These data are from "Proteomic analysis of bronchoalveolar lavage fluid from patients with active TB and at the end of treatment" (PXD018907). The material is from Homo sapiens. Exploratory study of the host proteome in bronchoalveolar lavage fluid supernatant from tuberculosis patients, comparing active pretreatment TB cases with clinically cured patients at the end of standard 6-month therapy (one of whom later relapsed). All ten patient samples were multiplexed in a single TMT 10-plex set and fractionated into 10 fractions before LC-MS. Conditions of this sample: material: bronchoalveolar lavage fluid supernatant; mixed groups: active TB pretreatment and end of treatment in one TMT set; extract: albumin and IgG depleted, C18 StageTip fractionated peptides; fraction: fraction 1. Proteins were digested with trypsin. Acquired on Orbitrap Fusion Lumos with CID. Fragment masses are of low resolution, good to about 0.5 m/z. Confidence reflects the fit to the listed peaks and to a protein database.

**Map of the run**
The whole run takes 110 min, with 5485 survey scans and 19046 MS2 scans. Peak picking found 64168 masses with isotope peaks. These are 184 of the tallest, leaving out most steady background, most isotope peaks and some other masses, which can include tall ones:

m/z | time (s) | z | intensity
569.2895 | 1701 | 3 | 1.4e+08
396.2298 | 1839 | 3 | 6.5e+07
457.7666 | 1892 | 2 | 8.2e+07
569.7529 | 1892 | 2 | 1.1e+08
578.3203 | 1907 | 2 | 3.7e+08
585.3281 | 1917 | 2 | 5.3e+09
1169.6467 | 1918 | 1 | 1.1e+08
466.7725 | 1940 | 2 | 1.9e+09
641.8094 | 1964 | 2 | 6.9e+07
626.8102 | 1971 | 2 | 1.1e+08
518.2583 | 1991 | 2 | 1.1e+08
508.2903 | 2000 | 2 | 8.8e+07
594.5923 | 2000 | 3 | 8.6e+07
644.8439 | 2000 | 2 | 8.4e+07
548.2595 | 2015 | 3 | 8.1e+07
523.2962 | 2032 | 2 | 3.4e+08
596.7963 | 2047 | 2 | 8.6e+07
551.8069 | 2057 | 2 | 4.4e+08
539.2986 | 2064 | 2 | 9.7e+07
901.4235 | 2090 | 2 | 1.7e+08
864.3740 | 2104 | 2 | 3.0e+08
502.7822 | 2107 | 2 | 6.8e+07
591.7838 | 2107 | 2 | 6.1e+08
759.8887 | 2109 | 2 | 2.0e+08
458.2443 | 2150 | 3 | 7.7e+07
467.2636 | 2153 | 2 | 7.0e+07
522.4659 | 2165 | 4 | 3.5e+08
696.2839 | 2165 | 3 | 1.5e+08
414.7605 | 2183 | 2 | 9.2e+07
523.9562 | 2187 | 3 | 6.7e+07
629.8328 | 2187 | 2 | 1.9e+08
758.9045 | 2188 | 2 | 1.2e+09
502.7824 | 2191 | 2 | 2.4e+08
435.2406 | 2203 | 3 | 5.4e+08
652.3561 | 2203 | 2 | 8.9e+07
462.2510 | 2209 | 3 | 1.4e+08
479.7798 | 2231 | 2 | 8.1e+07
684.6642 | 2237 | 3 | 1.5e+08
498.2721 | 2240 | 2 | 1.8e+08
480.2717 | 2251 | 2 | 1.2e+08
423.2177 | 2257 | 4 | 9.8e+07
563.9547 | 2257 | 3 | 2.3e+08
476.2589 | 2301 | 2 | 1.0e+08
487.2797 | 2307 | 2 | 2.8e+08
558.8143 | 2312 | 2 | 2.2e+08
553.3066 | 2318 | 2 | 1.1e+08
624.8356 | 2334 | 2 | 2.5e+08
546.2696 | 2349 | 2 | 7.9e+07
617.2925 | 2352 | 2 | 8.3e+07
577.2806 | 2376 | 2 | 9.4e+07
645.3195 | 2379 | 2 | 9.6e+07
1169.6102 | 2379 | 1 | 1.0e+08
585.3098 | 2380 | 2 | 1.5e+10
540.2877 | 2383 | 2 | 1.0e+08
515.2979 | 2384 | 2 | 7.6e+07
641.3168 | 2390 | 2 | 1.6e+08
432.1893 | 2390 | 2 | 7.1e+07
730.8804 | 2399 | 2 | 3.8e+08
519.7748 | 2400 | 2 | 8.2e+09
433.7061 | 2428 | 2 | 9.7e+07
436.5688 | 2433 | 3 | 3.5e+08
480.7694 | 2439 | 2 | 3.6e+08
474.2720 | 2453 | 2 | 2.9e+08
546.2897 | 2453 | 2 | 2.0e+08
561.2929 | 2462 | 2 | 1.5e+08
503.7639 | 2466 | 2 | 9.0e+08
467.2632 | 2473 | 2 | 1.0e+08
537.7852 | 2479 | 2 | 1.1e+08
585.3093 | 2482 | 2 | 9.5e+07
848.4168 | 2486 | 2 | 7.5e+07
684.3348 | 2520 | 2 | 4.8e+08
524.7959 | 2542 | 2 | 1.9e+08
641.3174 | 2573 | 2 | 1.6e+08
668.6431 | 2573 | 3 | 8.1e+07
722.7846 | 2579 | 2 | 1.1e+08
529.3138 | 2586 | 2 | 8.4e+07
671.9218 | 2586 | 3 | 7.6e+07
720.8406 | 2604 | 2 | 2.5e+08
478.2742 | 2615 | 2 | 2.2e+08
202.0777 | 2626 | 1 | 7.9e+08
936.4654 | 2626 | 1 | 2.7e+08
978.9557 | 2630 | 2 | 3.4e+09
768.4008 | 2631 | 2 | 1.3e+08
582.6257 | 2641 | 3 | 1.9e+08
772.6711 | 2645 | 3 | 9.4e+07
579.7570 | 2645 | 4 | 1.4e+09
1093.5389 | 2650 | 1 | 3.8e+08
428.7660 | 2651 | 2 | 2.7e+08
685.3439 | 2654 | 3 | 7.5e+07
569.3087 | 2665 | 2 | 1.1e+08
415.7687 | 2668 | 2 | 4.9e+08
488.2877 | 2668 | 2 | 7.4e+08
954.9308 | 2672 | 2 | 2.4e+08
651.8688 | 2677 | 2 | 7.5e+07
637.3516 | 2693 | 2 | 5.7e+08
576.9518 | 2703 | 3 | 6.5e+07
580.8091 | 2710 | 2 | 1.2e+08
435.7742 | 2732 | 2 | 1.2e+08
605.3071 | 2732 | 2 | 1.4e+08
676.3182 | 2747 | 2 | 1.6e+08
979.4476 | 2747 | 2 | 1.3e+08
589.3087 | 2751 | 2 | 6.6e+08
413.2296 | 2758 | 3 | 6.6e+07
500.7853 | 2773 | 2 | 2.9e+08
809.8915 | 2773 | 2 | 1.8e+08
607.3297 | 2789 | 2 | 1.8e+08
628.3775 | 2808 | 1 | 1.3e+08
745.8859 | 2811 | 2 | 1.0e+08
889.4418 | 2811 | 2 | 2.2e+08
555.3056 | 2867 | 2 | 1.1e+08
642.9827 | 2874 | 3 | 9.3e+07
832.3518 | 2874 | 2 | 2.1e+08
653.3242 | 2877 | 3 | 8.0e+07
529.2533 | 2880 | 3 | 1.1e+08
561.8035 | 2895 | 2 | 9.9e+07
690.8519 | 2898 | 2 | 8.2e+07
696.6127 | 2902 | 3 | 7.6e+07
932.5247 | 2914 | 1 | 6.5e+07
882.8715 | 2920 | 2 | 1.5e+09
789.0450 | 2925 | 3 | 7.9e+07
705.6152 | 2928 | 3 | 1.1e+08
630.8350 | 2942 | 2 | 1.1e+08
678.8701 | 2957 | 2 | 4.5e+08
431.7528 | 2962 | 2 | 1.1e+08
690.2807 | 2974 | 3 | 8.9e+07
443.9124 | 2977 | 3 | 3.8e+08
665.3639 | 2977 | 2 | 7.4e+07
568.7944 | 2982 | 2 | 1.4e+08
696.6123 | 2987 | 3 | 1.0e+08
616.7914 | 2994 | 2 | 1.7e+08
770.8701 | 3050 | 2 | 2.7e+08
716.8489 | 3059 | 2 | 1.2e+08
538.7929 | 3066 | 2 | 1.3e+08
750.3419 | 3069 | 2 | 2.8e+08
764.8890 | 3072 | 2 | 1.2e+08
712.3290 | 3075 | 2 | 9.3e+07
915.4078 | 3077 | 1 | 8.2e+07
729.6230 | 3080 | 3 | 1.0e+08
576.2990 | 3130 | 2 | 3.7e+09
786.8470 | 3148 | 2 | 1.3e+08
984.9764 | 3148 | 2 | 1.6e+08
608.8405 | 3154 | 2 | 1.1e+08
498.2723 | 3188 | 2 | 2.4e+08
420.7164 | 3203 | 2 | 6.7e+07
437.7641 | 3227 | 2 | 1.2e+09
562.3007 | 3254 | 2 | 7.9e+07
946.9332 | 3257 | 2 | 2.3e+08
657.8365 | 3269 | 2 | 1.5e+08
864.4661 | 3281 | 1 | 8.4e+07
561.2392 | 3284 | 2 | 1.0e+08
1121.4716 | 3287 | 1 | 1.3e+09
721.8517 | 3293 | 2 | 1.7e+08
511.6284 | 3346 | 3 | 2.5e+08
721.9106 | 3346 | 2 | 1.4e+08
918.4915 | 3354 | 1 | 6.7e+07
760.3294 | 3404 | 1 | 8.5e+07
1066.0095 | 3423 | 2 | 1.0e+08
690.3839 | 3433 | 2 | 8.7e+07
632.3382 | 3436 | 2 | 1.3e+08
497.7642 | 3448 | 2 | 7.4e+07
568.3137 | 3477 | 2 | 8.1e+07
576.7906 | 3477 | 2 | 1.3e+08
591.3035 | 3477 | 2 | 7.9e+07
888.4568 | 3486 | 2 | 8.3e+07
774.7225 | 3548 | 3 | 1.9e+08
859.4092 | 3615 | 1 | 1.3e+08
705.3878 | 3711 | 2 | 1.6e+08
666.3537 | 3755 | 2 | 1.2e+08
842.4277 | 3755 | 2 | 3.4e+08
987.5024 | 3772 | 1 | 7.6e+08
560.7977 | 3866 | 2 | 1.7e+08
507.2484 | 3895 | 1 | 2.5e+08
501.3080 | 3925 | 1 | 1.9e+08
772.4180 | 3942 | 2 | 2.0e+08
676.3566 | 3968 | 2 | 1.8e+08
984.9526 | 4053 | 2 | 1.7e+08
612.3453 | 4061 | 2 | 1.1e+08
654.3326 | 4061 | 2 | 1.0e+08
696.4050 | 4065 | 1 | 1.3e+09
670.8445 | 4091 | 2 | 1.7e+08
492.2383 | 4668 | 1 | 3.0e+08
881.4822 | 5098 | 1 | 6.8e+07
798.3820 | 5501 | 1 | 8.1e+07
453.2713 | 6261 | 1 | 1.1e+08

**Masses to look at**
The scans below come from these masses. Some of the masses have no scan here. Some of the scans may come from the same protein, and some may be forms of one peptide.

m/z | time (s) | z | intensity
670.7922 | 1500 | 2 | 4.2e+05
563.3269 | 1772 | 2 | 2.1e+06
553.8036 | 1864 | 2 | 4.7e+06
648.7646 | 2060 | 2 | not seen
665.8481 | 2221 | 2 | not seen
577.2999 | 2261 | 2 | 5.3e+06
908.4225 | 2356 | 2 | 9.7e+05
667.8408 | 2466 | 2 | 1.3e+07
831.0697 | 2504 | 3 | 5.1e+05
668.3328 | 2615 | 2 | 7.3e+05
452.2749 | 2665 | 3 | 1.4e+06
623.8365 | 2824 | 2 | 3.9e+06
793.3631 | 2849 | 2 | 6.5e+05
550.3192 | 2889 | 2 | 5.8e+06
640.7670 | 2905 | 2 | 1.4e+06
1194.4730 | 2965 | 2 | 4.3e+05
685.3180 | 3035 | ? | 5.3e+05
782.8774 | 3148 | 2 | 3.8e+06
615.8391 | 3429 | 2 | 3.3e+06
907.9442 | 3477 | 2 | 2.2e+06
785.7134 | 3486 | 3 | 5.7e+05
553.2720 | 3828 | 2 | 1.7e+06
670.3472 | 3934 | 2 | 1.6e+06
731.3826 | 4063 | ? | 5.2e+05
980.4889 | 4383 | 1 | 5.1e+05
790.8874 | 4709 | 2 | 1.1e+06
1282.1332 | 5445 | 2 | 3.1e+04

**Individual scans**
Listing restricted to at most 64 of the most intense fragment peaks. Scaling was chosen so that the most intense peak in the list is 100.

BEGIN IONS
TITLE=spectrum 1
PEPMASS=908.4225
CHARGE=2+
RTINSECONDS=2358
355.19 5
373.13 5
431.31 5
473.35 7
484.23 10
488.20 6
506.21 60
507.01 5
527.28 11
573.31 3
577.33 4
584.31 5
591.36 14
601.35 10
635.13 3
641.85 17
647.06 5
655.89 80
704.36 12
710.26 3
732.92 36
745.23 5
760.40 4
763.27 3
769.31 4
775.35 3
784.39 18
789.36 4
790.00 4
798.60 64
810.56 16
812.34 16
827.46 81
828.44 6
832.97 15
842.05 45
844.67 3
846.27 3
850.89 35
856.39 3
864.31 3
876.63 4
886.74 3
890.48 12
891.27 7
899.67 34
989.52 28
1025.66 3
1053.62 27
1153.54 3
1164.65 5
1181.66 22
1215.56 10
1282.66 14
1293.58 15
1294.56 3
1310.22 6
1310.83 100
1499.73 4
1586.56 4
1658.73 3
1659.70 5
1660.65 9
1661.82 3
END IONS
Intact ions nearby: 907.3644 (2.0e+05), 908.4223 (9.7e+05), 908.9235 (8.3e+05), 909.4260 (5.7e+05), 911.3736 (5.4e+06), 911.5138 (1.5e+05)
Annotated peaks: 506.21 -> y5 | 763.27 -> y7 | 989.52 -> y9 | 1215.56 -> y11 | 1499.73 -> y13 | 473.35 -> b2 | 601.35 -> b3 | 827.46 -> b5 | 1053.62 -> b7 | 527.28 -> b7(2+) | 1181.66 -> b8 | 591.36 -> b8(2+) | 1310.83 -> b9 | 655.89 -> b9(2+) | 704.36 -> b10(2+) | 732.92 -> b11(2+) | 798.60 -> b12(2+) | 842.05 -> b13(2+) | 488.20 -> y5-18 | 584.31 -> b3-17 | 810.56 -> b5-17 | 1164.65 -> b8-17 | 1293.58 -> b9-17 | 832.97 -> b13-18(2+) | 573.31 -> a3 | 1025.66 -> a7 | 1282.66 -> a9 | 899.67 -> parent-18(2+) | 828.44 -> b5 iso1 | 1294.56 -> b9-17 iso1
Top hit: [TMT6plex]-SRQPEPEQEPGMSD
Probability correct: 99%
Source protein: Pulmonary surfactant-associated protein B (SFTPB, P07988)

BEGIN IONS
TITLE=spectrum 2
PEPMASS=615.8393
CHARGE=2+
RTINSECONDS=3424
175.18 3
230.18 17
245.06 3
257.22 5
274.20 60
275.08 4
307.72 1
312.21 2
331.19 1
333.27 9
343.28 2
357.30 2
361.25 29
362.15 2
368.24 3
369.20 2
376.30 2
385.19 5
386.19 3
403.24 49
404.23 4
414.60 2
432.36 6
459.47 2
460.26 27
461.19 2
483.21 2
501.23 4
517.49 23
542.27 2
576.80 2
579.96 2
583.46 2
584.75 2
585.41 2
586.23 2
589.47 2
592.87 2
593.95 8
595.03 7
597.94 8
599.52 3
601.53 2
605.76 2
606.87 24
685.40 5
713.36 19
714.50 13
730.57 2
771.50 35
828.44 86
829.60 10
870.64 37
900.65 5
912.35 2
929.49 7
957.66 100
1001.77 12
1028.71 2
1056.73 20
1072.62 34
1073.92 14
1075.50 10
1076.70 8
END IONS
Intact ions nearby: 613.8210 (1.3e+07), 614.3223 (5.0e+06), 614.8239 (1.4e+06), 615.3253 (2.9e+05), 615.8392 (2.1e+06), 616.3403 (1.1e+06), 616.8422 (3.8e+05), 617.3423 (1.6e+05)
Annotated peaks: 175.18 -> y1 | 274.20 -> y2 | 403.24 -> y3 | 771.50 -> y7 | 870.64 -> y8 | 361.25 -> b1 | 460.26 -> b2 | 517.49 -> b3 | 713.36 -> b5 | 828.44 -> b6 | 957.66 -> b7 | 1056.73 -> b8 | 257.22 -> y2-17 | 385.19 -> y3-18 | 501.23 -> y4-17 | 599.52 -> y5-18 | 333.27 -> a1 | 432.36 -> a2 | 685.40 -> a5 | 929.49 -> a7 | 606.87 -> parent-18(2+) | 362.15 -> b1 iso1 | 404.23 -> y3 iso1 | 461.19 -> b2 iso1 | 829.60 -> b6 iso1
Top hit: [TMT6plex]-MVGPVDEVR
Probability correct: 99%
Source protein: Cathepsin D (CTSD, P07339)

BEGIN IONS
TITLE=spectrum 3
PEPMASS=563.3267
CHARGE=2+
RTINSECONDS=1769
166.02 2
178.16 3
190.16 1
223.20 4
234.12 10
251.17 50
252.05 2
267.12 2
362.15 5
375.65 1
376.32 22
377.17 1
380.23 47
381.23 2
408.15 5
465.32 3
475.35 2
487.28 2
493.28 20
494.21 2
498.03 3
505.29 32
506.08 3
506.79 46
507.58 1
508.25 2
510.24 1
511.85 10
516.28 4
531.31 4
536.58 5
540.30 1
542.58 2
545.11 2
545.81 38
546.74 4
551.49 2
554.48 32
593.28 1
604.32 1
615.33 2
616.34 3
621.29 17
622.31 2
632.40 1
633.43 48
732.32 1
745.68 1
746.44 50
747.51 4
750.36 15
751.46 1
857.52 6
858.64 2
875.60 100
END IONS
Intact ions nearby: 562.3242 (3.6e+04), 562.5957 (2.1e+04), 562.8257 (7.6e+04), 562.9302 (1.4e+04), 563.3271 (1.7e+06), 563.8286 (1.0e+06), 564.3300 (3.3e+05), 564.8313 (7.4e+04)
Annotated peaks: 376.32 -> y1 | 505.29 -> y2 | 633.43 -> y3 | 746.44 -> y4 | 875.60 -> y5 | 506.79 -> y6(2+) | 251.17 -> b2 | 380.23 -> b3 | 493.28 -> b4 | 621.29 -> b5 | 750.36 -> b6 | 616.34 -> y3-17 | 857.52 -> y5-18 | 234.12 -> b2-17 | 362.15 -> b3-18 | 223.20 -> a2 | 465.32 -> a4 | 554.48 -> parent-18(2+) | 377.17 -> y1 iso1 | 381.23 -> b3 iso1 | 494.21 -> b4 iso1 | 622.31 -> b5 iso1 | 747.51 -> y4 iso1 | 751.46 -> b6 iso1 | 858.64 -> y5-18 iso1
Top hit: LHELQEK[TMT6plex]
Probability correct: 99%
Source protein: Apolipoprotein A-I (APOA1, P02647)

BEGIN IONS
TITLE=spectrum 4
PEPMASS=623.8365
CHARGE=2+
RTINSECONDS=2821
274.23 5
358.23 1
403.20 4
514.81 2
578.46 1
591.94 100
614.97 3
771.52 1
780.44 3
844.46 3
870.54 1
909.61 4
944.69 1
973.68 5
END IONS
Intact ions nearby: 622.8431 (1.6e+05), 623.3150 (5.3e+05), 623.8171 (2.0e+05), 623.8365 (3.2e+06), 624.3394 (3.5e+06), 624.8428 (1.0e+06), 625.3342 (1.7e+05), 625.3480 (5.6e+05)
Compared with scan 2, this peptide measures about 15.99 Da heavier. The peaks in common include that scan's y2, y3 and y8. Shifted by that mass: scan 2's b6 to 844.46, b7 to 973.68.
Annotated peaks: 274.23 -> y2 | 403.20 -> y3 | 870.54 -> y8 | 844.46 -> b6 | 973.68 -> b7 | 614.97 -> parent-18(2+)
Top hit: [TMT6plex]-M[Oxidation]VGPVDEVR
Probability correct: 90%
Source protein: Cathepsin D (CTSD, P07339)

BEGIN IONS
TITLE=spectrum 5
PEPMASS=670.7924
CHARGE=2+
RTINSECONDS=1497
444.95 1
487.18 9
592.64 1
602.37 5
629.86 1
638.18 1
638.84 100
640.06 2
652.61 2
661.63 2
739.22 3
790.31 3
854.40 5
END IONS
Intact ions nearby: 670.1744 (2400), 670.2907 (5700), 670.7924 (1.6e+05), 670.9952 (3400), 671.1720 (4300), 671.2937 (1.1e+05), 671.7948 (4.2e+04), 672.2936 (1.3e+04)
Annotated peaks: 487.18 -> y5 | 602.37 -> y6 | 739.22 -> b4 | 854.40 -> b5
Top hit: [TMT6plex]-C[Carbamidomethyl]SM[Oxidation]DDSAGPR
Probability correct: 60%
Source protein: Pulmonary surfactant-associated protein B (SFTPB, P07988), if the peptide is right

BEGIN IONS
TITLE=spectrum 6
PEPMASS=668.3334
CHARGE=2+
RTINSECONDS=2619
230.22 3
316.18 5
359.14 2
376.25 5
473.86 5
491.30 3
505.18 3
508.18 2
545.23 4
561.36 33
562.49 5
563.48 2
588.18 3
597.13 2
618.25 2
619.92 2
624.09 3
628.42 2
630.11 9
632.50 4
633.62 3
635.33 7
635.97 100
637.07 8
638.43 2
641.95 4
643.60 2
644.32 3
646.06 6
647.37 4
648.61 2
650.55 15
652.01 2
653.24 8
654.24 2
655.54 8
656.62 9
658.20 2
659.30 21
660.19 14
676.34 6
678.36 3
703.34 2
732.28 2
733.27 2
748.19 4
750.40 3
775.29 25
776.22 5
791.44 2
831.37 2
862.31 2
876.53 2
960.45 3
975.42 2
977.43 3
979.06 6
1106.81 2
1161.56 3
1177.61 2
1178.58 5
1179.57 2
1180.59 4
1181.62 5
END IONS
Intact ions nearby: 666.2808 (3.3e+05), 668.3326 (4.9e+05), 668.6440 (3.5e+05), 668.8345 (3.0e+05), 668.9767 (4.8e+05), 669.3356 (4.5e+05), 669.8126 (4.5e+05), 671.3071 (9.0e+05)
Annotated peaks: 561.36 -> y5 | 676.34 -> y6 | 545.23 -> b3 | 775.29 -> b5 | 862.31 -> b6 | 975.42 -> b7 | 1161.56 -> b9 | 658.20 -> y6-18 | 562.49 -> y5 iso1 | 776.22 -> b5 iso1
Top hit: [TMT6plex]-GEEDN[Deamidated]SLSVR
Probability correct: 95%
Source protein: CD82 antigen (CD82, P27701)

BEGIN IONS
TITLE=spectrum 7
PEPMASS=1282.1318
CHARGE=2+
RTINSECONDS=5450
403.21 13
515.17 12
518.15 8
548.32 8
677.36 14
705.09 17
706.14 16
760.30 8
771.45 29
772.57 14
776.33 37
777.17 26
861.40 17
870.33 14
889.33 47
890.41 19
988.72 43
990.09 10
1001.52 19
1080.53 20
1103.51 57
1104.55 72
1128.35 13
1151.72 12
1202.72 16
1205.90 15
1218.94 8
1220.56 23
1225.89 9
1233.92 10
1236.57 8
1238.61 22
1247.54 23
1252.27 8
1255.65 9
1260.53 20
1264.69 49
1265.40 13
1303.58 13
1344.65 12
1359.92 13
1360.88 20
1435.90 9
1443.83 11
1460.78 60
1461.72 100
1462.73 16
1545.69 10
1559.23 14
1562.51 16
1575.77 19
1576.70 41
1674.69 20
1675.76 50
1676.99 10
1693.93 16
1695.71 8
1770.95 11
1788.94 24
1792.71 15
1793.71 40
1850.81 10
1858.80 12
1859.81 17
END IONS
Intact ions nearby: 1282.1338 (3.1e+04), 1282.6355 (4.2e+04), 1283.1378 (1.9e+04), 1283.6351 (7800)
Against scan 2, the neutral mass is about 1332.59 Da heavier. Shared peaks include scan 2's y3, y7 and y8. Moved by the same mass: scan 2's b1 to 1693.93 (b14 here).
Annotated peaks: 403.21 -> y3 | 518.15 -> y4 | 771.45 -> y7 | 870.33 -> y8 | 1001.52 -> y9 | 1460.78 -> y14 | 1575.77 -> y15 | 1674.69 -> y16 | 776.33 -> b5 | 889.33 -> b6 | 1103.51 -> b8 | 1693.93 -> b14 | 1344.65 -> b11-18 | 1675.76 -> b14-18 | 548.32 -> a3 | 677.36 -> a4 | 861.40 -> a6 | 772.57 -> y7 iso1 | 890.41 -> b6 iso1
Top hit: [TMT6plex]-EGC[Carbamidomethyl]EAIVDTGTSLMVGPVDEVR
Probability correct: 99%
Source protein: Cathepsin D (CTSD, P07339)

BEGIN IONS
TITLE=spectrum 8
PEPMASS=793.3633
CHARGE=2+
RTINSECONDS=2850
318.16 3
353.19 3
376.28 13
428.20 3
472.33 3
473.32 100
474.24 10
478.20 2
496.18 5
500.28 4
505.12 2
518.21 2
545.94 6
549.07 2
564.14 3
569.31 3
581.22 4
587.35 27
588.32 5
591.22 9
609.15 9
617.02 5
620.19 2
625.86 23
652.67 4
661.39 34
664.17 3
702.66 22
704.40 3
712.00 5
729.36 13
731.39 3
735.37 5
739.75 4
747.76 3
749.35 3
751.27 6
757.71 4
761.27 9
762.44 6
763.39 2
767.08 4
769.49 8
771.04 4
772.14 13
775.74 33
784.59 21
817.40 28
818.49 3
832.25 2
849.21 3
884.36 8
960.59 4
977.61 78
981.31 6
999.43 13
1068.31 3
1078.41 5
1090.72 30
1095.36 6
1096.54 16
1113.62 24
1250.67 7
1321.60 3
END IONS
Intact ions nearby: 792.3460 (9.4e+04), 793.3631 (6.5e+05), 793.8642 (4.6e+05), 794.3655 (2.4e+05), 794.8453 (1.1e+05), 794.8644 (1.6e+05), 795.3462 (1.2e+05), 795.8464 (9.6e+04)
Annotated peaks: 376.28 -> y1 | 473.32 -> y2 | 587.35 -> y3 | 702.66 -> y4 | 817.40 -> y5 | 977.61 -> y6 | 1090.72 -> y7 | 545.94 -> y7(2+) | 1250.67 -> y8 | 625.86 -> y8(2+) | 1321.60 -> y9 | 661.39 -> y9(2+) | 712.00 -> y10(2+) | 496.18 -> b4 | 609.15 -> b5 | 769.49 -> b6 | 884.36 -> b7 | 999.43 -> b8 | 1113.62 -> b9 | 960.59 -> y6-17 | 318.16 -> b3-18 | 478.20 -> b4-18 | 591.22 -> b5-18 | 751.27 -> b6-18 | 981.31 -> b8-18 | 1095.36 -> b9-18 | 1096.54 -> b9-17 | 784.59 -> parent-18(2+) | 474.24 -> y2 iso1 | 588.32 -> y3 iso1 | 818.49 -> y5 iso1
Top hit: YTAC[Carbamidomethyl]LC[Carbamidomethyl]DDNPK[TMT6plex]
Probability correct: 99%
Source protein: Prolactin-inducible protein (PIP, P12273)

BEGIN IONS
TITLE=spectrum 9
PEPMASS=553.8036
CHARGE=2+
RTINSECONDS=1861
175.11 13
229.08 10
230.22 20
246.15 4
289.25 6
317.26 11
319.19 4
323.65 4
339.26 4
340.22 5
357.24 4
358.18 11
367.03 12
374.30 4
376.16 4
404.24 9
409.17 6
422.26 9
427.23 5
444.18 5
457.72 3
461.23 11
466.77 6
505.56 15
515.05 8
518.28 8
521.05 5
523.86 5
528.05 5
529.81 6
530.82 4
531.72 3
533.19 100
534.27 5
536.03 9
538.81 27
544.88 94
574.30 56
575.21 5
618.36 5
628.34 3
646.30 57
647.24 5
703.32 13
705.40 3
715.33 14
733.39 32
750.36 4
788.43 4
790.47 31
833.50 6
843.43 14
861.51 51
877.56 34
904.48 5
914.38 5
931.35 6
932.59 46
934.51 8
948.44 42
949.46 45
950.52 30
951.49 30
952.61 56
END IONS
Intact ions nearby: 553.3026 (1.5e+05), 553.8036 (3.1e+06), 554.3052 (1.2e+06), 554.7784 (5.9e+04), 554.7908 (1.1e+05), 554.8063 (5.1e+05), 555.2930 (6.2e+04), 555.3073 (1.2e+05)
Annotated peaks: 175.11 -> y1 | 246.15 -> y2 | 374.30 -> y3 | 461.23 -> y4 | 574.30 -> y5 | 703.32 -> y6 | 790.47 -> y7 | 317.26 -> b1 | 404.24 -> b2 | 533.19 -> b3 | 646.30 -> b4 | 733.39 -> b5 | 861.51 -> b6 | 932.59 -> b7 | 229.08 -> y2-17 | 357.24 -> y3-17 | 444.18 -> y4-17 | 628.34 -> b4-18 | 715.33 -> b5-18 | 843.43 -> b6-18 | 914.38 -> b7-18 | 289.25 -> a1 | 376.16 -> a2 | 618.36 -> a4 | 705.40 -> a5 | 904.48 -> a7 | 544.88 -> parent-18(2+) | 534.27 -> b3 iso1 | 575.21 -> y5 iso1 | 647.24 -> b4 iso1
Top hit: [TMT6plex]-SSELSQAR
Probability correct: 99%
Source protein: Ezrin (EZR, P15311)

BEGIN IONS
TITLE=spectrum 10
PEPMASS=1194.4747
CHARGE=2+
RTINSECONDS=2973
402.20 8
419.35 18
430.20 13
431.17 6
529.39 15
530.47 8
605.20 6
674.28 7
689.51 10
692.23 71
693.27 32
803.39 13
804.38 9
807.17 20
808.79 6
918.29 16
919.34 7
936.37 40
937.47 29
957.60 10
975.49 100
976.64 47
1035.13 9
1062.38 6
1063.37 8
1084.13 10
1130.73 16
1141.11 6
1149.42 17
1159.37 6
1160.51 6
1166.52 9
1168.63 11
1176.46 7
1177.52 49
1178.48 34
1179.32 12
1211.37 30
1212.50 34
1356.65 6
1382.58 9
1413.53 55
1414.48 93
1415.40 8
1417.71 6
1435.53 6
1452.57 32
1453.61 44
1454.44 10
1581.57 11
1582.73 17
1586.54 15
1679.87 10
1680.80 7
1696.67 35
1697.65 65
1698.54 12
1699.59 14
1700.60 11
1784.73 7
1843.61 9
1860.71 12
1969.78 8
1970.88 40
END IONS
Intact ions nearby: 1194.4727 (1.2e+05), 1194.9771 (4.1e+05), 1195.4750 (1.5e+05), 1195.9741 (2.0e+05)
Annotated peaks: 419.35 -> y3 | 605.20 -> y5 | 692.23 -> y6 | 807.17 -> y7 | 936.37 -> y8 | 1211.37 -> y10 | 1413.53 -> y12 | 1699.59 -> y15 | 430.20 -> b2 | 529.39 -> b3 | 689.51 -> b4 | 803.39 -> b5 | 975.49 -> b7 | 1062.38 -> b8 | 1177.52 -> b9 | 1452.57 -> b11 | 1581.57 -> b12 | 1696.67 -> b13 | 1969.78 -> b16 | 674.28 -> y6-18 | 918.29 -> y8-18 | 957.60 -> b7-18 | 1435.53 -> b11-17 | 402.20 -> y3-17 or a2 | 693.27 -> y6 iso1 | 937.47 -> y8 iso1 | 976.64 -> b7 iso1 | 1178.48 -> b9 iso1 | 1700.60 -> y15 iso1
Top hit: [TMT6plex]-SLVC[Carbamidomethyl]NGDSDC[Carbamidomethyl]DEDSADEDR
Probability correct: 99%
Source protein: Complement component C7 (C7, P10643)

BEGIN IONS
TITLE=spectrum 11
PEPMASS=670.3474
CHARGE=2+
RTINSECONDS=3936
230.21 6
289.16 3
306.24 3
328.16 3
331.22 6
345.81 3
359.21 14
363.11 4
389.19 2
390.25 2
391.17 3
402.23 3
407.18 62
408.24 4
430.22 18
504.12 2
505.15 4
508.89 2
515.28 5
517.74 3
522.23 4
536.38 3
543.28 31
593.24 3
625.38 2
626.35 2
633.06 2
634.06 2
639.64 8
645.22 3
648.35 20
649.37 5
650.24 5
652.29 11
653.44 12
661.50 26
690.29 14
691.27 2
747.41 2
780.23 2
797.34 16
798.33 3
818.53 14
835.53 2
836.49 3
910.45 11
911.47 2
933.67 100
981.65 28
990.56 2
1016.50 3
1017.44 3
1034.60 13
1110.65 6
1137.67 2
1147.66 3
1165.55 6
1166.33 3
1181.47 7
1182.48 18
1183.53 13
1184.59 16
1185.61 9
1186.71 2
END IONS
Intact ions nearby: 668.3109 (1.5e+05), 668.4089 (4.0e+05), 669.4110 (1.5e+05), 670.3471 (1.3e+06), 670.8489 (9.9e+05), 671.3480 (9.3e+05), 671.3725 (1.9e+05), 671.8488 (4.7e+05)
Annotated peaks: 306.24 -> y2 | 407.18 -> y3 | 522.23 -> y4 | 797.34 -> y6 | 910.45 -> y7 | 981.65 -> y8 | 359.21 -> b1 | 430.22 -> b2 | 543.28 -> b3 | 690.29 -> b4 | 818.53 -> b5 | 933.67 -> b6 | 1034.60 -> b7 | 1165.55 -> b8 | 289.16 -> y2-17 | 389.19 -> y3-18 | 504.12 -> y4-18 | 505.15 -> y4-17 | 1016.50 -> b7-18 | 1147.66 -> b8-18 | 331.22 -> a1 | 402.23 -> a2 | 515.28 -> a3 | 661.50 -> parent-18(2+) | 408.24 -> y3 iso1 | 691.27 -> b4 iso1 | 798.33 -> y6 iso1 | 911.47 -> y7 iso1
Top hit: [TMT6plex]-EAIFQDTMR
Probability correct: 99%
Source protein: Pulmonary surfactant-associated protein B (SFTPB, P07988)

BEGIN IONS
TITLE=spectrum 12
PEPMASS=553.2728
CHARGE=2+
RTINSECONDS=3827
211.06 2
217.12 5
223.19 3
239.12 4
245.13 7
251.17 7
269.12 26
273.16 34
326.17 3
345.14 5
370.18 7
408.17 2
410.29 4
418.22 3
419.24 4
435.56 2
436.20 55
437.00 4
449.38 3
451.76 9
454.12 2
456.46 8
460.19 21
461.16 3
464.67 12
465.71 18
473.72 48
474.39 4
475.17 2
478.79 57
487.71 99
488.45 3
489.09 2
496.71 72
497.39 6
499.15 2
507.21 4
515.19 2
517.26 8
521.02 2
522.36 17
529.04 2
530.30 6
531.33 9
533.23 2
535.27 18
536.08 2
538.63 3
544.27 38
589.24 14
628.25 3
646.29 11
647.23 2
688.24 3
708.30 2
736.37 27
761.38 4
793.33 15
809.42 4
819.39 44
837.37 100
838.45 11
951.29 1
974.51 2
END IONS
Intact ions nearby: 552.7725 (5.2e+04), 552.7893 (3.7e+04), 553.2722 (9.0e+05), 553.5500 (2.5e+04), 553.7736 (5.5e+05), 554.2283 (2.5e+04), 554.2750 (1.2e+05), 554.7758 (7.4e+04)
Annotated peaks: 269.12 -> y2 | 370.18 -> y3 | 517.26 -> y4 | 646.29 -> y5 | 761.38 -> y6 | 345.14 -> b1 | 460.19 -> b2 | 589.24 -> b3 | 736.37 -> b4 | 837.37 -> b5 | 974.51 -> b6 | 487.71 -> b6(2+) | 251.17 -> y2-18 | 628.25 -> y5-18 | 819.39 -> b5-18 | 708.30 -> a4 | 809.42 -> a5 | 544.27 -> parent-18(2+) | 461.16 -> b2 iso1 | 647.23 -> y5 iso1 | 838.45 -> b5 iso1
Top hit: [TMT6plex]-DDEFTHL
Probability correct: 99%
Source protein: Calreticulin (CALR, P27797)

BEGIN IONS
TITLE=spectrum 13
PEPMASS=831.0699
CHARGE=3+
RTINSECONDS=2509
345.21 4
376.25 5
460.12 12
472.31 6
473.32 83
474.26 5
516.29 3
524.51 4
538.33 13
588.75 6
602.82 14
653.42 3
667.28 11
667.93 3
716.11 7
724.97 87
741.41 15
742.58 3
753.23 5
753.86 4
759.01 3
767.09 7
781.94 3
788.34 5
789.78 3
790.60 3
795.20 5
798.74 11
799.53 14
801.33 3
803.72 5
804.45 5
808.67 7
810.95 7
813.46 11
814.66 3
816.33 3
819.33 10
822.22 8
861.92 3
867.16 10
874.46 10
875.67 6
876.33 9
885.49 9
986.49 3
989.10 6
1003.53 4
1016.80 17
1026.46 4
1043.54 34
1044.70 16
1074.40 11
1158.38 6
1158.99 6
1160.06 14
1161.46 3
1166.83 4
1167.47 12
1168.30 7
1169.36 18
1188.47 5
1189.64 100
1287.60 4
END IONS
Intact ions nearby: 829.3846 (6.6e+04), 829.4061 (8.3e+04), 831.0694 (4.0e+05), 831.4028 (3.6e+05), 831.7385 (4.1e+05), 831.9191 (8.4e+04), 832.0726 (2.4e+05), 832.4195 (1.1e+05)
Annotated peaks: 516.29 -> y4 | 741.41 -> y6 | 885.49 -> y8 | 986.49 -> y9 | 1043.54 -> y10 | 1287.60 -> y12 | 1016.80 -> y16(2+) | 1074.40 -> y17(2+) | 345.21 -> b1 | 460.12 -> b2 | 538.33 -> b5(2+) | 602.82 -> b6(2+) | 667.28 -> b7(2+) | 724.97 -> b8(2+) | 876.33 -> b12(2+) | 1158.99 -> b17(2+) | 799.53 -> b3-18 | 867.16 -> b12-18(2+) | 742.58 -> y6 iso1 | 1044.70 -> y10 iso1
Top hit: [TMT6plex]-DDK[TMT6plex]EEEEDGTGSPQLNNR
Probability correct: 99%
Source protein: Beta-arrestin-1 (ARRB1, P49407)

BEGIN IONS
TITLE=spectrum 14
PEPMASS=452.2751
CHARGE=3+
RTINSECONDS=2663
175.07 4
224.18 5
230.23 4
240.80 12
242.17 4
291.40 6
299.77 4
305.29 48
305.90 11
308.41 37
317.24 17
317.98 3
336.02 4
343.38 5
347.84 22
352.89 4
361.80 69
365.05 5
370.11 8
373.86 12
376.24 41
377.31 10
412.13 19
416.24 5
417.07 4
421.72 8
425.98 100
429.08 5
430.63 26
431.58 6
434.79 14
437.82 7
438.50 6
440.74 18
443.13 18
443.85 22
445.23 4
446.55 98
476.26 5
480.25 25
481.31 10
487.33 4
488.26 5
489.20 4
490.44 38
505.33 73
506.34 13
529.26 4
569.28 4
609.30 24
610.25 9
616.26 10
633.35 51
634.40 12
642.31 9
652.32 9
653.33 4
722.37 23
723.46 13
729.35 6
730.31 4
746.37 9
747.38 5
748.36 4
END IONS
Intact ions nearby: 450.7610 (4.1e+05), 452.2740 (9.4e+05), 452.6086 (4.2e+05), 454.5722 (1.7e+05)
Compared with scan 3, this peptide measures about 229.16 Da heavier. Recurring here: that scan's y1, y2, y3 and y4. Moved by the same mass: scan 3's b2 to 480.25, b3 to 609.30, b4 to 722.37.
Annotated peaks: 376.24 -> y1 | 505.33 -> y2 | 633.35 -> y3 | 317.24 -> y3(2+) | 746.37 -> y4 | 373.86 -> y4(2+) | 480.25 -> b2 | 240.80 -> b2(2+) | 609.30 -> b3 | 305.29 -> b3(2+) | 722.37 -> b4 | 361.80 -> b4(2+) | 425.98 -> b5(2+) | 490.44 -> b6(2+) | 487.33 -> y2-18 | 488.26 -> y2-17 | 616.26 -> y3-17 | 446.55 -> parent-18(3+) | 377.31 -> y1 iso1 | 481.31 -> b2 iso1 | 506.34 -> y2 iso1 | 610.25 -> b3 iso1 | 634.40 -> y3 iso1 | 723.46 -> b4 iso1 | 747.38 -> y4 iso1
Top hit: [TMT6plex]-LHELQEK[TMT6plex]
Probability correct: 99%
Source protein: Apolipoprotein A-I (APOA1, P02647)

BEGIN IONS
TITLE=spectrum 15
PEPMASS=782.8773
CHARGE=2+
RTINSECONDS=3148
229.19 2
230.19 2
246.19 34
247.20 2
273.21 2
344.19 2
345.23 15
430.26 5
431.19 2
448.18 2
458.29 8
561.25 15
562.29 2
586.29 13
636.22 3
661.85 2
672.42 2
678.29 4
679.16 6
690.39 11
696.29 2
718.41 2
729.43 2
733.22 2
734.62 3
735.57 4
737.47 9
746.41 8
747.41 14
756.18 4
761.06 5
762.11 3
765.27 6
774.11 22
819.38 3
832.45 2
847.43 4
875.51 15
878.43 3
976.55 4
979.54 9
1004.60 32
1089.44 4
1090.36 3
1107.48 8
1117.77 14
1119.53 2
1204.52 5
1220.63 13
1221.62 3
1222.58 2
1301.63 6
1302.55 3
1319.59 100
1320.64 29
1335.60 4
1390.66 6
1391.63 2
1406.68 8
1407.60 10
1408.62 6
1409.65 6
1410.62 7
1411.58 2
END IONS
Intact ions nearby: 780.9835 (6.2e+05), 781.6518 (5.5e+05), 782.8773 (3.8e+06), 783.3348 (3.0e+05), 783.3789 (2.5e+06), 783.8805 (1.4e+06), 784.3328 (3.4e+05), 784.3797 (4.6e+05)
Annotated peaks: 246.19 -> y2 | 561.25 -> y5 | 690.39 -> y6 | 819.38 -> y7 | 979.54 -> y8 | 1107.48 -> y9 | 1220.63 -> y10 | 345.23 -> b1 | 458.29 -> b2 | 586.29 -> b3 | 746.41 -> b4 | 875.51 -> b5 | 1004.60 -> b6 | 1117.77 -> b7 | 1204.52 -> b8 | 1319.59 -> b9 | 1390.66 -> b10 | 229.19 -> y2-17 | 344.19 -> y3-17 | 1089.44 -> y9-18 | 729.43 -> b4-17 | 1301.63 -> b9-18 | 718.41 -> a4 | 847.43 -> a5 | 976.55 -> a6 | 774.11 -> parent-18(2+) | 562.29 -> y5 iso1 | 1090.36 -> y9-18 iso1 | 1221.62 -> y10 iso1 | 1320.64 -> b9 iso1 | 1391.63 -> b10 iso1
Top hit: [TMT6plex]-DIQC[Carbamidomethyl]EELSDAR
Probability correct: 99%
Source protein: Ribonuclease inhibitor (RNH1, P13489)

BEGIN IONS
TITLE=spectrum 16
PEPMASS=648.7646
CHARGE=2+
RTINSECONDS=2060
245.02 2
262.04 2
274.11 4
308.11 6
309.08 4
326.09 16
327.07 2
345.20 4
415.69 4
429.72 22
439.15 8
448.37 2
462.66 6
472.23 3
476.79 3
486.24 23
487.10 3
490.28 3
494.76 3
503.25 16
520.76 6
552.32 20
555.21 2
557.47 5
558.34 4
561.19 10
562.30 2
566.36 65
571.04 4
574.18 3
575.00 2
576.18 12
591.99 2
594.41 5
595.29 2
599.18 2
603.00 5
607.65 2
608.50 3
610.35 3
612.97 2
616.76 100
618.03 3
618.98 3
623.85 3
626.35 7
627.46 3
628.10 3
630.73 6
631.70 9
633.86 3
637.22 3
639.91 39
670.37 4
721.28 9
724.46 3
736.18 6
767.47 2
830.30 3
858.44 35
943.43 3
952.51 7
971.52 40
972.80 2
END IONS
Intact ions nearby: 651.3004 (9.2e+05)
Annotated peaks: 326.09 -> y2 | 439.15 -> y3 | 576.18 -> y4 | 736.18 -> y5 | 345.20 -> b1 | 561.19 -> b3 | 721.28 -> b4 | 858.44 -> b5 | 429.72 -> b5(2+) | 971.52 -> b6 | 486.24 -> b6(2+) | 566.36 -> b7(2+) | 308.11 -> y2-18 | 639.91 -> parent-18(2+) | 562.30 -> b3 iso1
Top hit: [TMT6plex]-DSEC[Carbamidomethyl]HLC[Carbamidomethyl]M[Oxidation]
Probability correct: 99%
Source protein: Pulmonary surfactant-associated protein B (SFTPB, P07988)

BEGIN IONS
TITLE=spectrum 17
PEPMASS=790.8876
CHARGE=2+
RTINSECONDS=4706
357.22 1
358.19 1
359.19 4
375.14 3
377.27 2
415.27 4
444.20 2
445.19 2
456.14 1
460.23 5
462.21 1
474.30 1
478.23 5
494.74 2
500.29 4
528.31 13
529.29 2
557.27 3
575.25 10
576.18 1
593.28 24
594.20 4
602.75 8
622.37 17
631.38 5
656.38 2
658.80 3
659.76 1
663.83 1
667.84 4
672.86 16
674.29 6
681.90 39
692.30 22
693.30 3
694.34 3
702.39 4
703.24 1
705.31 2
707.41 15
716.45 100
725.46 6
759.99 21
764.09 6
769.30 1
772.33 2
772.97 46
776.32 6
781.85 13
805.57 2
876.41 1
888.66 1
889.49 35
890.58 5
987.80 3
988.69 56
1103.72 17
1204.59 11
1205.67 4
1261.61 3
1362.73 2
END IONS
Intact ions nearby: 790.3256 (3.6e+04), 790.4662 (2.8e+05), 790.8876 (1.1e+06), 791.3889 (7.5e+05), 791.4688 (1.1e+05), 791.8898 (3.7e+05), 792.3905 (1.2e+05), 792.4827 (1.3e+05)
Compared with scan 7, the neutral mass is about 982.49 Da lighter. Shared peaks include scan 7's b5, b6 and b8. Moved by the same mass: that scan's y14 to 478.23 (y5 here), y15 to 593.28 (y6 here), y16 to 692.30 (y7 here).
Annotated peaks: 478.23 -> y5 | 593.28 -> y6 | 692.30 -> y7 | 705.31 -> b4 | 776.32 -> b5 | 889.49 -> b6 | 988.69 -> b7 | 1103.72 -> b8 | 1204.59 -> b9 | 1261.61 -> b10 | 1362.73 -> b11 | 460.23 -> y5-18 | 575.25 -> y6-18 | 674.29 -> y7-18 | 781.85 -> parent-18(2+) | 594.20 -> y6 iso1 | 693.30 -> y7 iso1 | 890.58 -> b6 iso1 | 1205.67 -> b9 iso1
Top hit: [TMT6plex]-EGC[Carbamidomethyl]EAIVDTGTSL
Probability correct: 99%
Source protein: Cathepsin D (CTSD, P07339)

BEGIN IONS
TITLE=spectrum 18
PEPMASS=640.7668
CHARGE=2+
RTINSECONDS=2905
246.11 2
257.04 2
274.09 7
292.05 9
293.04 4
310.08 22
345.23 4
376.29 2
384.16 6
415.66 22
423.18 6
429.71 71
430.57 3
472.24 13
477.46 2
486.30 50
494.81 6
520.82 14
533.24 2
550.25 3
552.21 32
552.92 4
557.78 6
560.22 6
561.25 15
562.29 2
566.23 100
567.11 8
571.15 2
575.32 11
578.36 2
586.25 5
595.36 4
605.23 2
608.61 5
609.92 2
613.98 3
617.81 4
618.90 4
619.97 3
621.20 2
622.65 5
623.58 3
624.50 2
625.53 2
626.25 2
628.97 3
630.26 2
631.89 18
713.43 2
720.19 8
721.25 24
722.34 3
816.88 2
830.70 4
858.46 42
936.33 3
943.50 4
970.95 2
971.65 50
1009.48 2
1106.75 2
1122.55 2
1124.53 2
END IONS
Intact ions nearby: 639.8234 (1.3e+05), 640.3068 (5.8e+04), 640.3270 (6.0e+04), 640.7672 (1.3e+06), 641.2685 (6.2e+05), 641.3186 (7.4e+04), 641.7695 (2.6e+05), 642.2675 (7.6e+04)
Compared with scan 16, the neutral mass is about 16.00 Da lighter. Recurring here: scan 16's b1, b3, b4, b5, b5(2+), b6(2+) and b7(2+). Shifted by that mass: that scan's y2 to 310.08, y3 to 423.18, y4 to 560.22, y5 to 720.19.
Annotated peaks: 310.08 -> y2 | 423.18 -> y3 | 560.22 -> y4 | 720.19 -> y5 | 936.33 -> y7 | 345.23 -> b1 | 561.25 -> b3 | 721.25 -> b4 | 858.46 -> b5 | 429.71 -> b5(2+) | 486.30 -> b6(2+) | 566.23 -> b7(2+) | 292.05 -> y2-18 | 533.24 -> a3 | 943.50 -> a6 | 631.89 -> parent-18(2+) | 562.29 -> b3 iso1 | 722.34 -> b4 iso1
Top hit: [TMT6plex]-DSEC[Carbamidomethyl]HLC[Carbamidomethyl]M
Probability correct: 99%
Source protein: Pulmonary surfactant-associated protein B (SFTPB, P07988)

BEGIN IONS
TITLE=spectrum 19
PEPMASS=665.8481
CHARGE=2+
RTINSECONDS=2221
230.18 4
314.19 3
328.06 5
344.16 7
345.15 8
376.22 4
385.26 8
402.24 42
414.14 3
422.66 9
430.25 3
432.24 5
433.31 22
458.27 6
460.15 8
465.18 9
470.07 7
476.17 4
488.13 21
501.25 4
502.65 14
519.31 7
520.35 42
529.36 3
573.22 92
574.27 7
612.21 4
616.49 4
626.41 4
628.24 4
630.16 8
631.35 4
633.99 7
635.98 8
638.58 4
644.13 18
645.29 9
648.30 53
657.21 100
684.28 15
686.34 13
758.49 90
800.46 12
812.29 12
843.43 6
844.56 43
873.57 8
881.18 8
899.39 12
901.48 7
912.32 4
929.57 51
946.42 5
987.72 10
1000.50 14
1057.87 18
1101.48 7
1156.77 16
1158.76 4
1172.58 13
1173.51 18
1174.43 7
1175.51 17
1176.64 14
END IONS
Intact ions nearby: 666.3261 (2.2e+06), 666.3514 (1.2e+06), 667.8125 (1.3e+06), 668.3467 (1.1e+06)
Annotated peaks: 402.24 -> y4 | 758.49 -> y7 | 873.57 -> y8 | 987.72 -> y9 | 344.16 -> b1 | 458.27 -> b2 | 573.22 -> b3 | 686.34 -> b4 | 800.46 -> b5 | 929.57 -> b6 | 1000.50 -> b7 | 1156.77 -> b9 | 385.26 -> y4-17 | 430.25 -> a2 | 901.48 -> a6 | 657.21 -> parent-18(2+) | 574.27 -> b3 iso1
Top hit: [TMT6plex]-NNDINEAGVR
Probability correct: 99%
Source protein: Ribonuclease inhibitor (RNH1, P13489)

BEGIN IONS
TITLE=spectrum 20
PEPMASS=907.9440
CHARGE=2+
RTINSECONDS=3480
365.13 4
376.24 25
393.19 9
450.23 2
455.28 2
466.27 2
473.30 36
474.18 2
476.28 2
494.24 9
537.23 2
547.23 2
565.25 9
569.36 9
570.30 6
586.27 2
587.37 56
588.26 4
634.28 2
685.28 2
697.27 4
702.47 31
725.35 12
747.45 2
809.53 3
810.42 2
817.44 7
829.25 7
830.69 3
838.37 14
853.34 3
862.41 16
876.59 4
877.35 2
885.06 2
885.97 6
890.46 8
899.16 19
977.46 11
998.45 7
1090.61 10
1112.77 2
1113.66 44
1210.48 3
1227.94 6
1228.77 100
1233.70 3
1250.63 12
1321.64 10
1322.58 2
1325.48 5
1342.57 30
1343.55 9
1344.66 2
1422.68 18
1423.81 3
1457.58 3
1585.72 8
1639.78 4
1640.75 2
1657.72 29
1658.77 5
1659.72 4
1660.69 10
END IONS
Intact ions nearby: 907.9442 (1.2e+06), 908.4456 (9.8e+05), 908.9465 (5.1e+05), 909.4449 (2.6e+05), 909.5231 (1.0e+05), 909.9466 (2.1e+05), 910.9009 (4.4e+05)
Against scan 8, the neutral mass is about 229.16 Da heavier. Recurring here: that scan's y2, y3, y4, y5, y6, y7, y8 and y9. Shifted by that mass: that scan's b4 to 725.35, b5 to 838.37, b6 to 998.45, b7 to 1113.66, b9 to 1342.57.
Annotated peaks: 376.24 -> y1 | 473.30 -> y2 | 587.37 -> y3 | 702.47 -> y4 | 817.44 -> y5 | 977.46 -> y6 | 1090.61 -> y7 | 1250.63 -> y8 | 1321.64 -> y9 | 1422.68 -> y10 | 393.19 -> b1 | 494.24 -> b2 | 565.25 -> b3 | 725.35 -> b4 | 838.37 -> b5 | 998.45 -> b6 | 1113.66 -> b7 | 1342.57 -> b9 | 455.28 -> y2-18 | 569.36 -> y3-18 | 476.28 -> b2-18 | 547.23 -> b3-18 | 1210.48 -> b8-18 | 1325.48 -> b9-17 | 365.13 -> a1 | 466.27 -> a2 | 697.27 -> a4 | 899.16 -> parent-18(2+) | 474.18 -> y2 iso1 | 588.26 -> y3 iso1 | 1322.58 -> y9 iso1 | 1343.55 -> b9 iso1 | 1423.81 -> y10 iso1
Top hit: [TMT6plex]-YTAC[Carbamidomethyl]LC[Carbamidomethyl]DDNPK[TMT6plex]
Probability correct: 99%
Source protein: Prolactin-inducible protein (PIP, P12273)

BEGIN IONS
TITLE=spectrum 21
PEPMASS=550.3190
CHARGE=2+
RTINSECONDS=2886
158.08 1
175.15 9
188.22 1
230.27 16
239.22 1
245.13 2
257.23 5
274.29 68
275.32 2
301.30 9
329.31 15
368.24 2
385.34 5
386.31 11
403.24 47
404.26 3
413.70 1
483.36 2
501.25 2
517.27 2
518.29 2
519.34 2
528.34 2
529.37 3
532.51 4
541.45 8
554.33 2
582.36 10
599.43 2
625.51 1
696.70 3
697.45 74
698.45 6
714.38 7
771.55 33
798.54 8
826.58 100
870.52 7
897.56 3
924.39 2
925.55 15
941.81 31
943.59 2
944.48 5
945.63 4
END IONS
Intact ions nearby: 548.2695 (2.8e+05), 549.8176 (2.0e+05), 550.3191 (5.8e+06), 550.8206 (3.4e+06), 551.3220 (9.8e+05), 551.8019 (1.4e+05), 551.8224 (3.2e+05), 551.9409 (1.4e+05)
Compared with scan 2, this peptide measures about 131.04 Da lighter. The peaks in common include scan 2's y1, y2, y3 and y7. Moved by the same mass: that scan's b2 to 329.31 (b1 here), b3 to 386.31 (b2 here), b5 to 582.36 (b4 here), b6 to 697.45 (b5 here), b7 to 826.58 (b6 here).
Annotated peaks: 175.15 -> y1 | 274.29 -> y2 | 403.24 -> y3 | 518.29 -> y4 | 714.38 -> y6 | 771.55 -> y7 | 329.31 -> b1 | 386.31 -> b2 | 483.36 -> b3 | 582.36 -> b4 | 697.45 -> b5 | 826.58 -> b6 | 925.55 -> b7 | 257.23 -> y2-17 | 385.34 -> y3-18 | 368.24 -> b2-18 | 301.30 -> a1 | 798.54 -> a6 | 897.56 -> a7 | 541.45 -> parent-18(2+) | 404.26 -> y3 iso1 | 698.45 -> b5 iso1
Top hit: [TMT6plex]-VGPVDEVR
Probability correct: 99%
Source protein: Cathepsin D (CTSD, P07339)

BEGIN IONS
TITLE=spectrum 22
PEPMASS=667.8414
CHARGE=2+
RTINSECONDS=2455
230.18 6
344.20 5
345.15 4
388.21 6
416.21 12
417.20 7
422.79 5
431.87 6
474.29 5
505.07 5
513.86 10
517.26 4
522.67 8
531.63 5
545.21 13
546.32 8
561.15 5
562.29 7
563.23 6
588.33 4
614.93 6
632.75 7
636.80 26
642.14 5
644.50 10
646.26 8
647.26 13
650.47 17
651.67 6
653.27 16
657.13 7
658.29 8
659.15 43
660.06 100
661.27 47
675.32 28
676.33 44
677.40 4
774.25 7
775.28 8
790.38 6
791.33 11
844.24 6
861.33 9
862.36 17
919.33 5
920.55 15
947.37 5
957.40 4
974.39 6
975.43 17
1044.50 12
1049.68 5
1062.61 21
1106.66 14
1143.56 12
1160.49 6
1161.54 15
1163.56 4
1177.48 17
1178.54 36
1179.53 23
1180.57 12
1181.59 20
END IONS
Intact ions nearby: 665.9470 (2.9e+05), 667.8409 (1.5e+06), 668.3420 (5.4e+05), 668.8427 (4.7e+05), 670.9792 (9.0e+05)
Annotated peaks: 474.29 -> y4 | 561.15 -> y5 | 675.32 -> y6 | 790.38 -> y7 | 919.33 -> y8 | 416.21 -> b2 | 545.21 -> b3 | 660.06 -> b4 | 774.25 -> b5 | 861.33 -> b6 | 974.39 -> b7 | 1160.49 -> b9 | 344.20 -> y3-17 | 658.29 -> y6-17 | 642.14 -> b4-18 | 844.24 -> b6-17 | 957.40 -> b7-17 | 1044.50 -> b8-17 | 1143.56 -> b9-17 | 388.21 -> a2 | 517.26 -> a3 | 659.15 -> parent-18(2+)
Top hit: [TMT6plex]-GEEDNSLSVR
Probability correct: 99%
Source protein: CD82 antigen (CD82, P27701)

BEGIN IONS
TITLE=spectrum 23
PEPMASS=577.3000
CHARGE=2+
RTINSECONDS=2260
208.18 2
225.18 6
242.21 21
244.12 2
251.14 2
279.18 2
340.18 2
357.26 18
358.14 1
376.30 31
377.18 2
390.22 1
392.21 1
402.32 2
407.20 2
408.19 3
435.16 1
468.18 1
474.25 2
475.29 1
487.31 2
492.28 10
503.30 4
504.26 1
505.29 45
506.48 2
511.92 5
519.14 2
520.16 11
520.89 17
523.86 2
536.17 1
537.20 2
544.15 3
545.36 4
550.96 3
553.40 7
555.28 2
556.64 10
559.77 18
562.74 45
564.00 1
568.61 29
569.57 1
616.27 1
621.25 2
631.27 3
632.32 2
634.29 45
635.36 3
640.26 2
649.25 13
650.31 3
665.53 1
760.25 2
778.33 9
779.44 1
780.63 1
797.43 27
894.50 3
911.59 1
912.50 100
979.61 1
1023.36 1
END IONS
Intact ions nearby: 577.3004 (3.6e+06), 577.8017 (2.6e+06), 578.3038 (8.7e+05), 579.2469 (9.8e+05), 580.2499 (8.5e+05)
Annotated peaks: 376.30 -> y1 | 505.29 -> y2 | 634.29 -> y3 | 797.43 -> y4 | 912.50 -> y5 | 520.89 -> y6(2+) | 242.21 -> b2 | 357.26 -> b3 | 520.16 -> b4 | 649.25 -> b5 | 778.33 -> b6 | 894.50 -> y5-18 | 511.92 -> y6-18(2+) | 225.18 -> b2-17 | 340.18 -> b3-17 | 503.30 -> b4-17 | 631.27 -> b5-18 | 492.28 -> a4 | 621.25 -> a5 | 568.61 -> parent-18(2+) | 358.14 -> b3 iso1 | 377.18 -> y1 iso1 | 504.26 -> b4-17 iso1 | 506.48 -> y2 iso1 | 635.36 -> y3 iso1 | 650.31 -> b5 iso1
Top hit: LQDYEEK[TMT6plex]
Probability correct: 99%
Source protein: Ezrin (EZR, P15311)

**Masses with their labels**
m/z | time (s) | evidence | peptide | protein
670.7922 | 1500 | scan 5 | [TMT6plex]-C[Carbamidomethyl]SM[Oxidation]DDSAGPR (uncertain) | SFTPB, if the peptide is right
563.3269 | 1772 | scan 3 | LHELQEK[TMT6plex] | APOA1
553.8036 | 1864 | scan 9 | [TMT6plex]-SSELSQAR | EZR
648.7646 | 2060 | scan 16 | [TMT6plex]-DSEC[Carbamidomethyl]HLC[Carbamidomethyl]M[Oxidation] | SFTPB
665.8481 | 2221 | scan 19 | [TMT6plex]-NNDINEAGVR | RNH1
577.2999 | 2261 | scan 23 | LQDYEEK[TMT6plex] | EZR
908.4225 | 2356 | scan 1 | [TMT6plex]-SRQPEPEQEPGMSD | SFTPB
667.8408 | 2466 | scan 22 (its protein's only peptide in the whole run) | [TMT6plex]-GEEDNSLSVR | CD82 (rests on one peptide)
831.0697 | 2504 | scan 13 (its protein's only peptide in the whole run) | [TMT6plex]-DDK[TMT6plex]EEEEDGTGSPQLNNR | ARRB1 (rests on one peptide)
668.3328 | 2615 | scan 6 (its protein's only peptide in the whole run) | [TMT6plex]-GEEDN[Deamidated]SLSVR | CD82 (rests on one peptide)
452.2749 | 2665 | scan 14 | [TMT6plex]-LHELQEK[TMT6plex] | APOA1
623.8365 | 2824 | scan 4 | [TMT6plex]-M[Oxidation]VGPVDEVR | CTSD
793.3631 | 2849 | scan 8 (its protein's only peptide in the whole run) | YTAC[Carbamidomethyl]LC[Carbamidomethyl]DDNPK[TMT6plex] | PIP (rests on one peptide)
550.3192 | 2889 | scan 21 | [TMT6plex]-VGPVDEVR | CTSD
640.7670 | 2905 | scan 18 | [TMT6plex]-DSEC[Carbamidomethyl]HLC[Carbamidomethyl]M | SFTPB
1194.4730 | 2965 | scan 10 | [TMT6plex]-SLVC[Carbamidomethyl]NGDSDC[Carbamidomethyl]DEDSADEDR | C7
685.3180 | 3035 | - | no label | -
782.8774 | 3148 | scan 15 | [TMT6plex]-DIQC[Carbamidomethyl]EELSDAR | RNH1
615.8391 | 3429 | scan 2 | [TMT6plex]-MVGPVDEVR | CTSD
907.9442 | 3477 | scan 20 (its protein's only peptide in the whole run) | [TMT6plex]-YTAC[Carbamidomethyl]LC[Carbamidomethyl]DDNPK[TMT6plex] | PIP (rests on one peptide)
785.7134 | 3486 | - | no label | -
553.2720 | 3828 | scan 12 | [TMT6plex]-DDEFTHL | CALR
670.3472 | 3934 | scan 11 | [TMT6plex]-EAIFQDTMR | SFTPB
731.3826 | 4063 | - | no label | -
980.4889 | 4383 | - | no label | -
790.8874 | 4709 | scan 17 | [TMT6plex]-EGC[Carbamidomethyl]EAIVDTGTSL | CTSD
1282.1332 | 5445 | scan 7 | [TMT6plex]-EGC[Carbamidomethyl]EAIVDTGTSLMVGPVDEVR | CTSD

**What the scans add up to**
- Scans 1, 11, 16 and 18: 3 peptides of Pulmonary surfactant-associated protein B (SFTPB, P07988). These scans cover residues 85-93, 145-158 and 296-303 of its 381 residues. Scan 5 may belong here too.
- Scans 2, 4, 7, 17 and 21: 4 peptides of Cathepsin D (CTSD, P07339). These scans cover residues 288-309 of its 412 residues.
- Scans 9 and 23: 2 peptides of Ezrin (EZR, P15311). These scans cover residues 351-357 and 535-542 of its 586 residues.
- Scans 15 and 19: 2 peptides of Ribonuclease inhibitor (RNH1, P13489). These scans cover residues 9-19 and 179-188 of its 461 residues.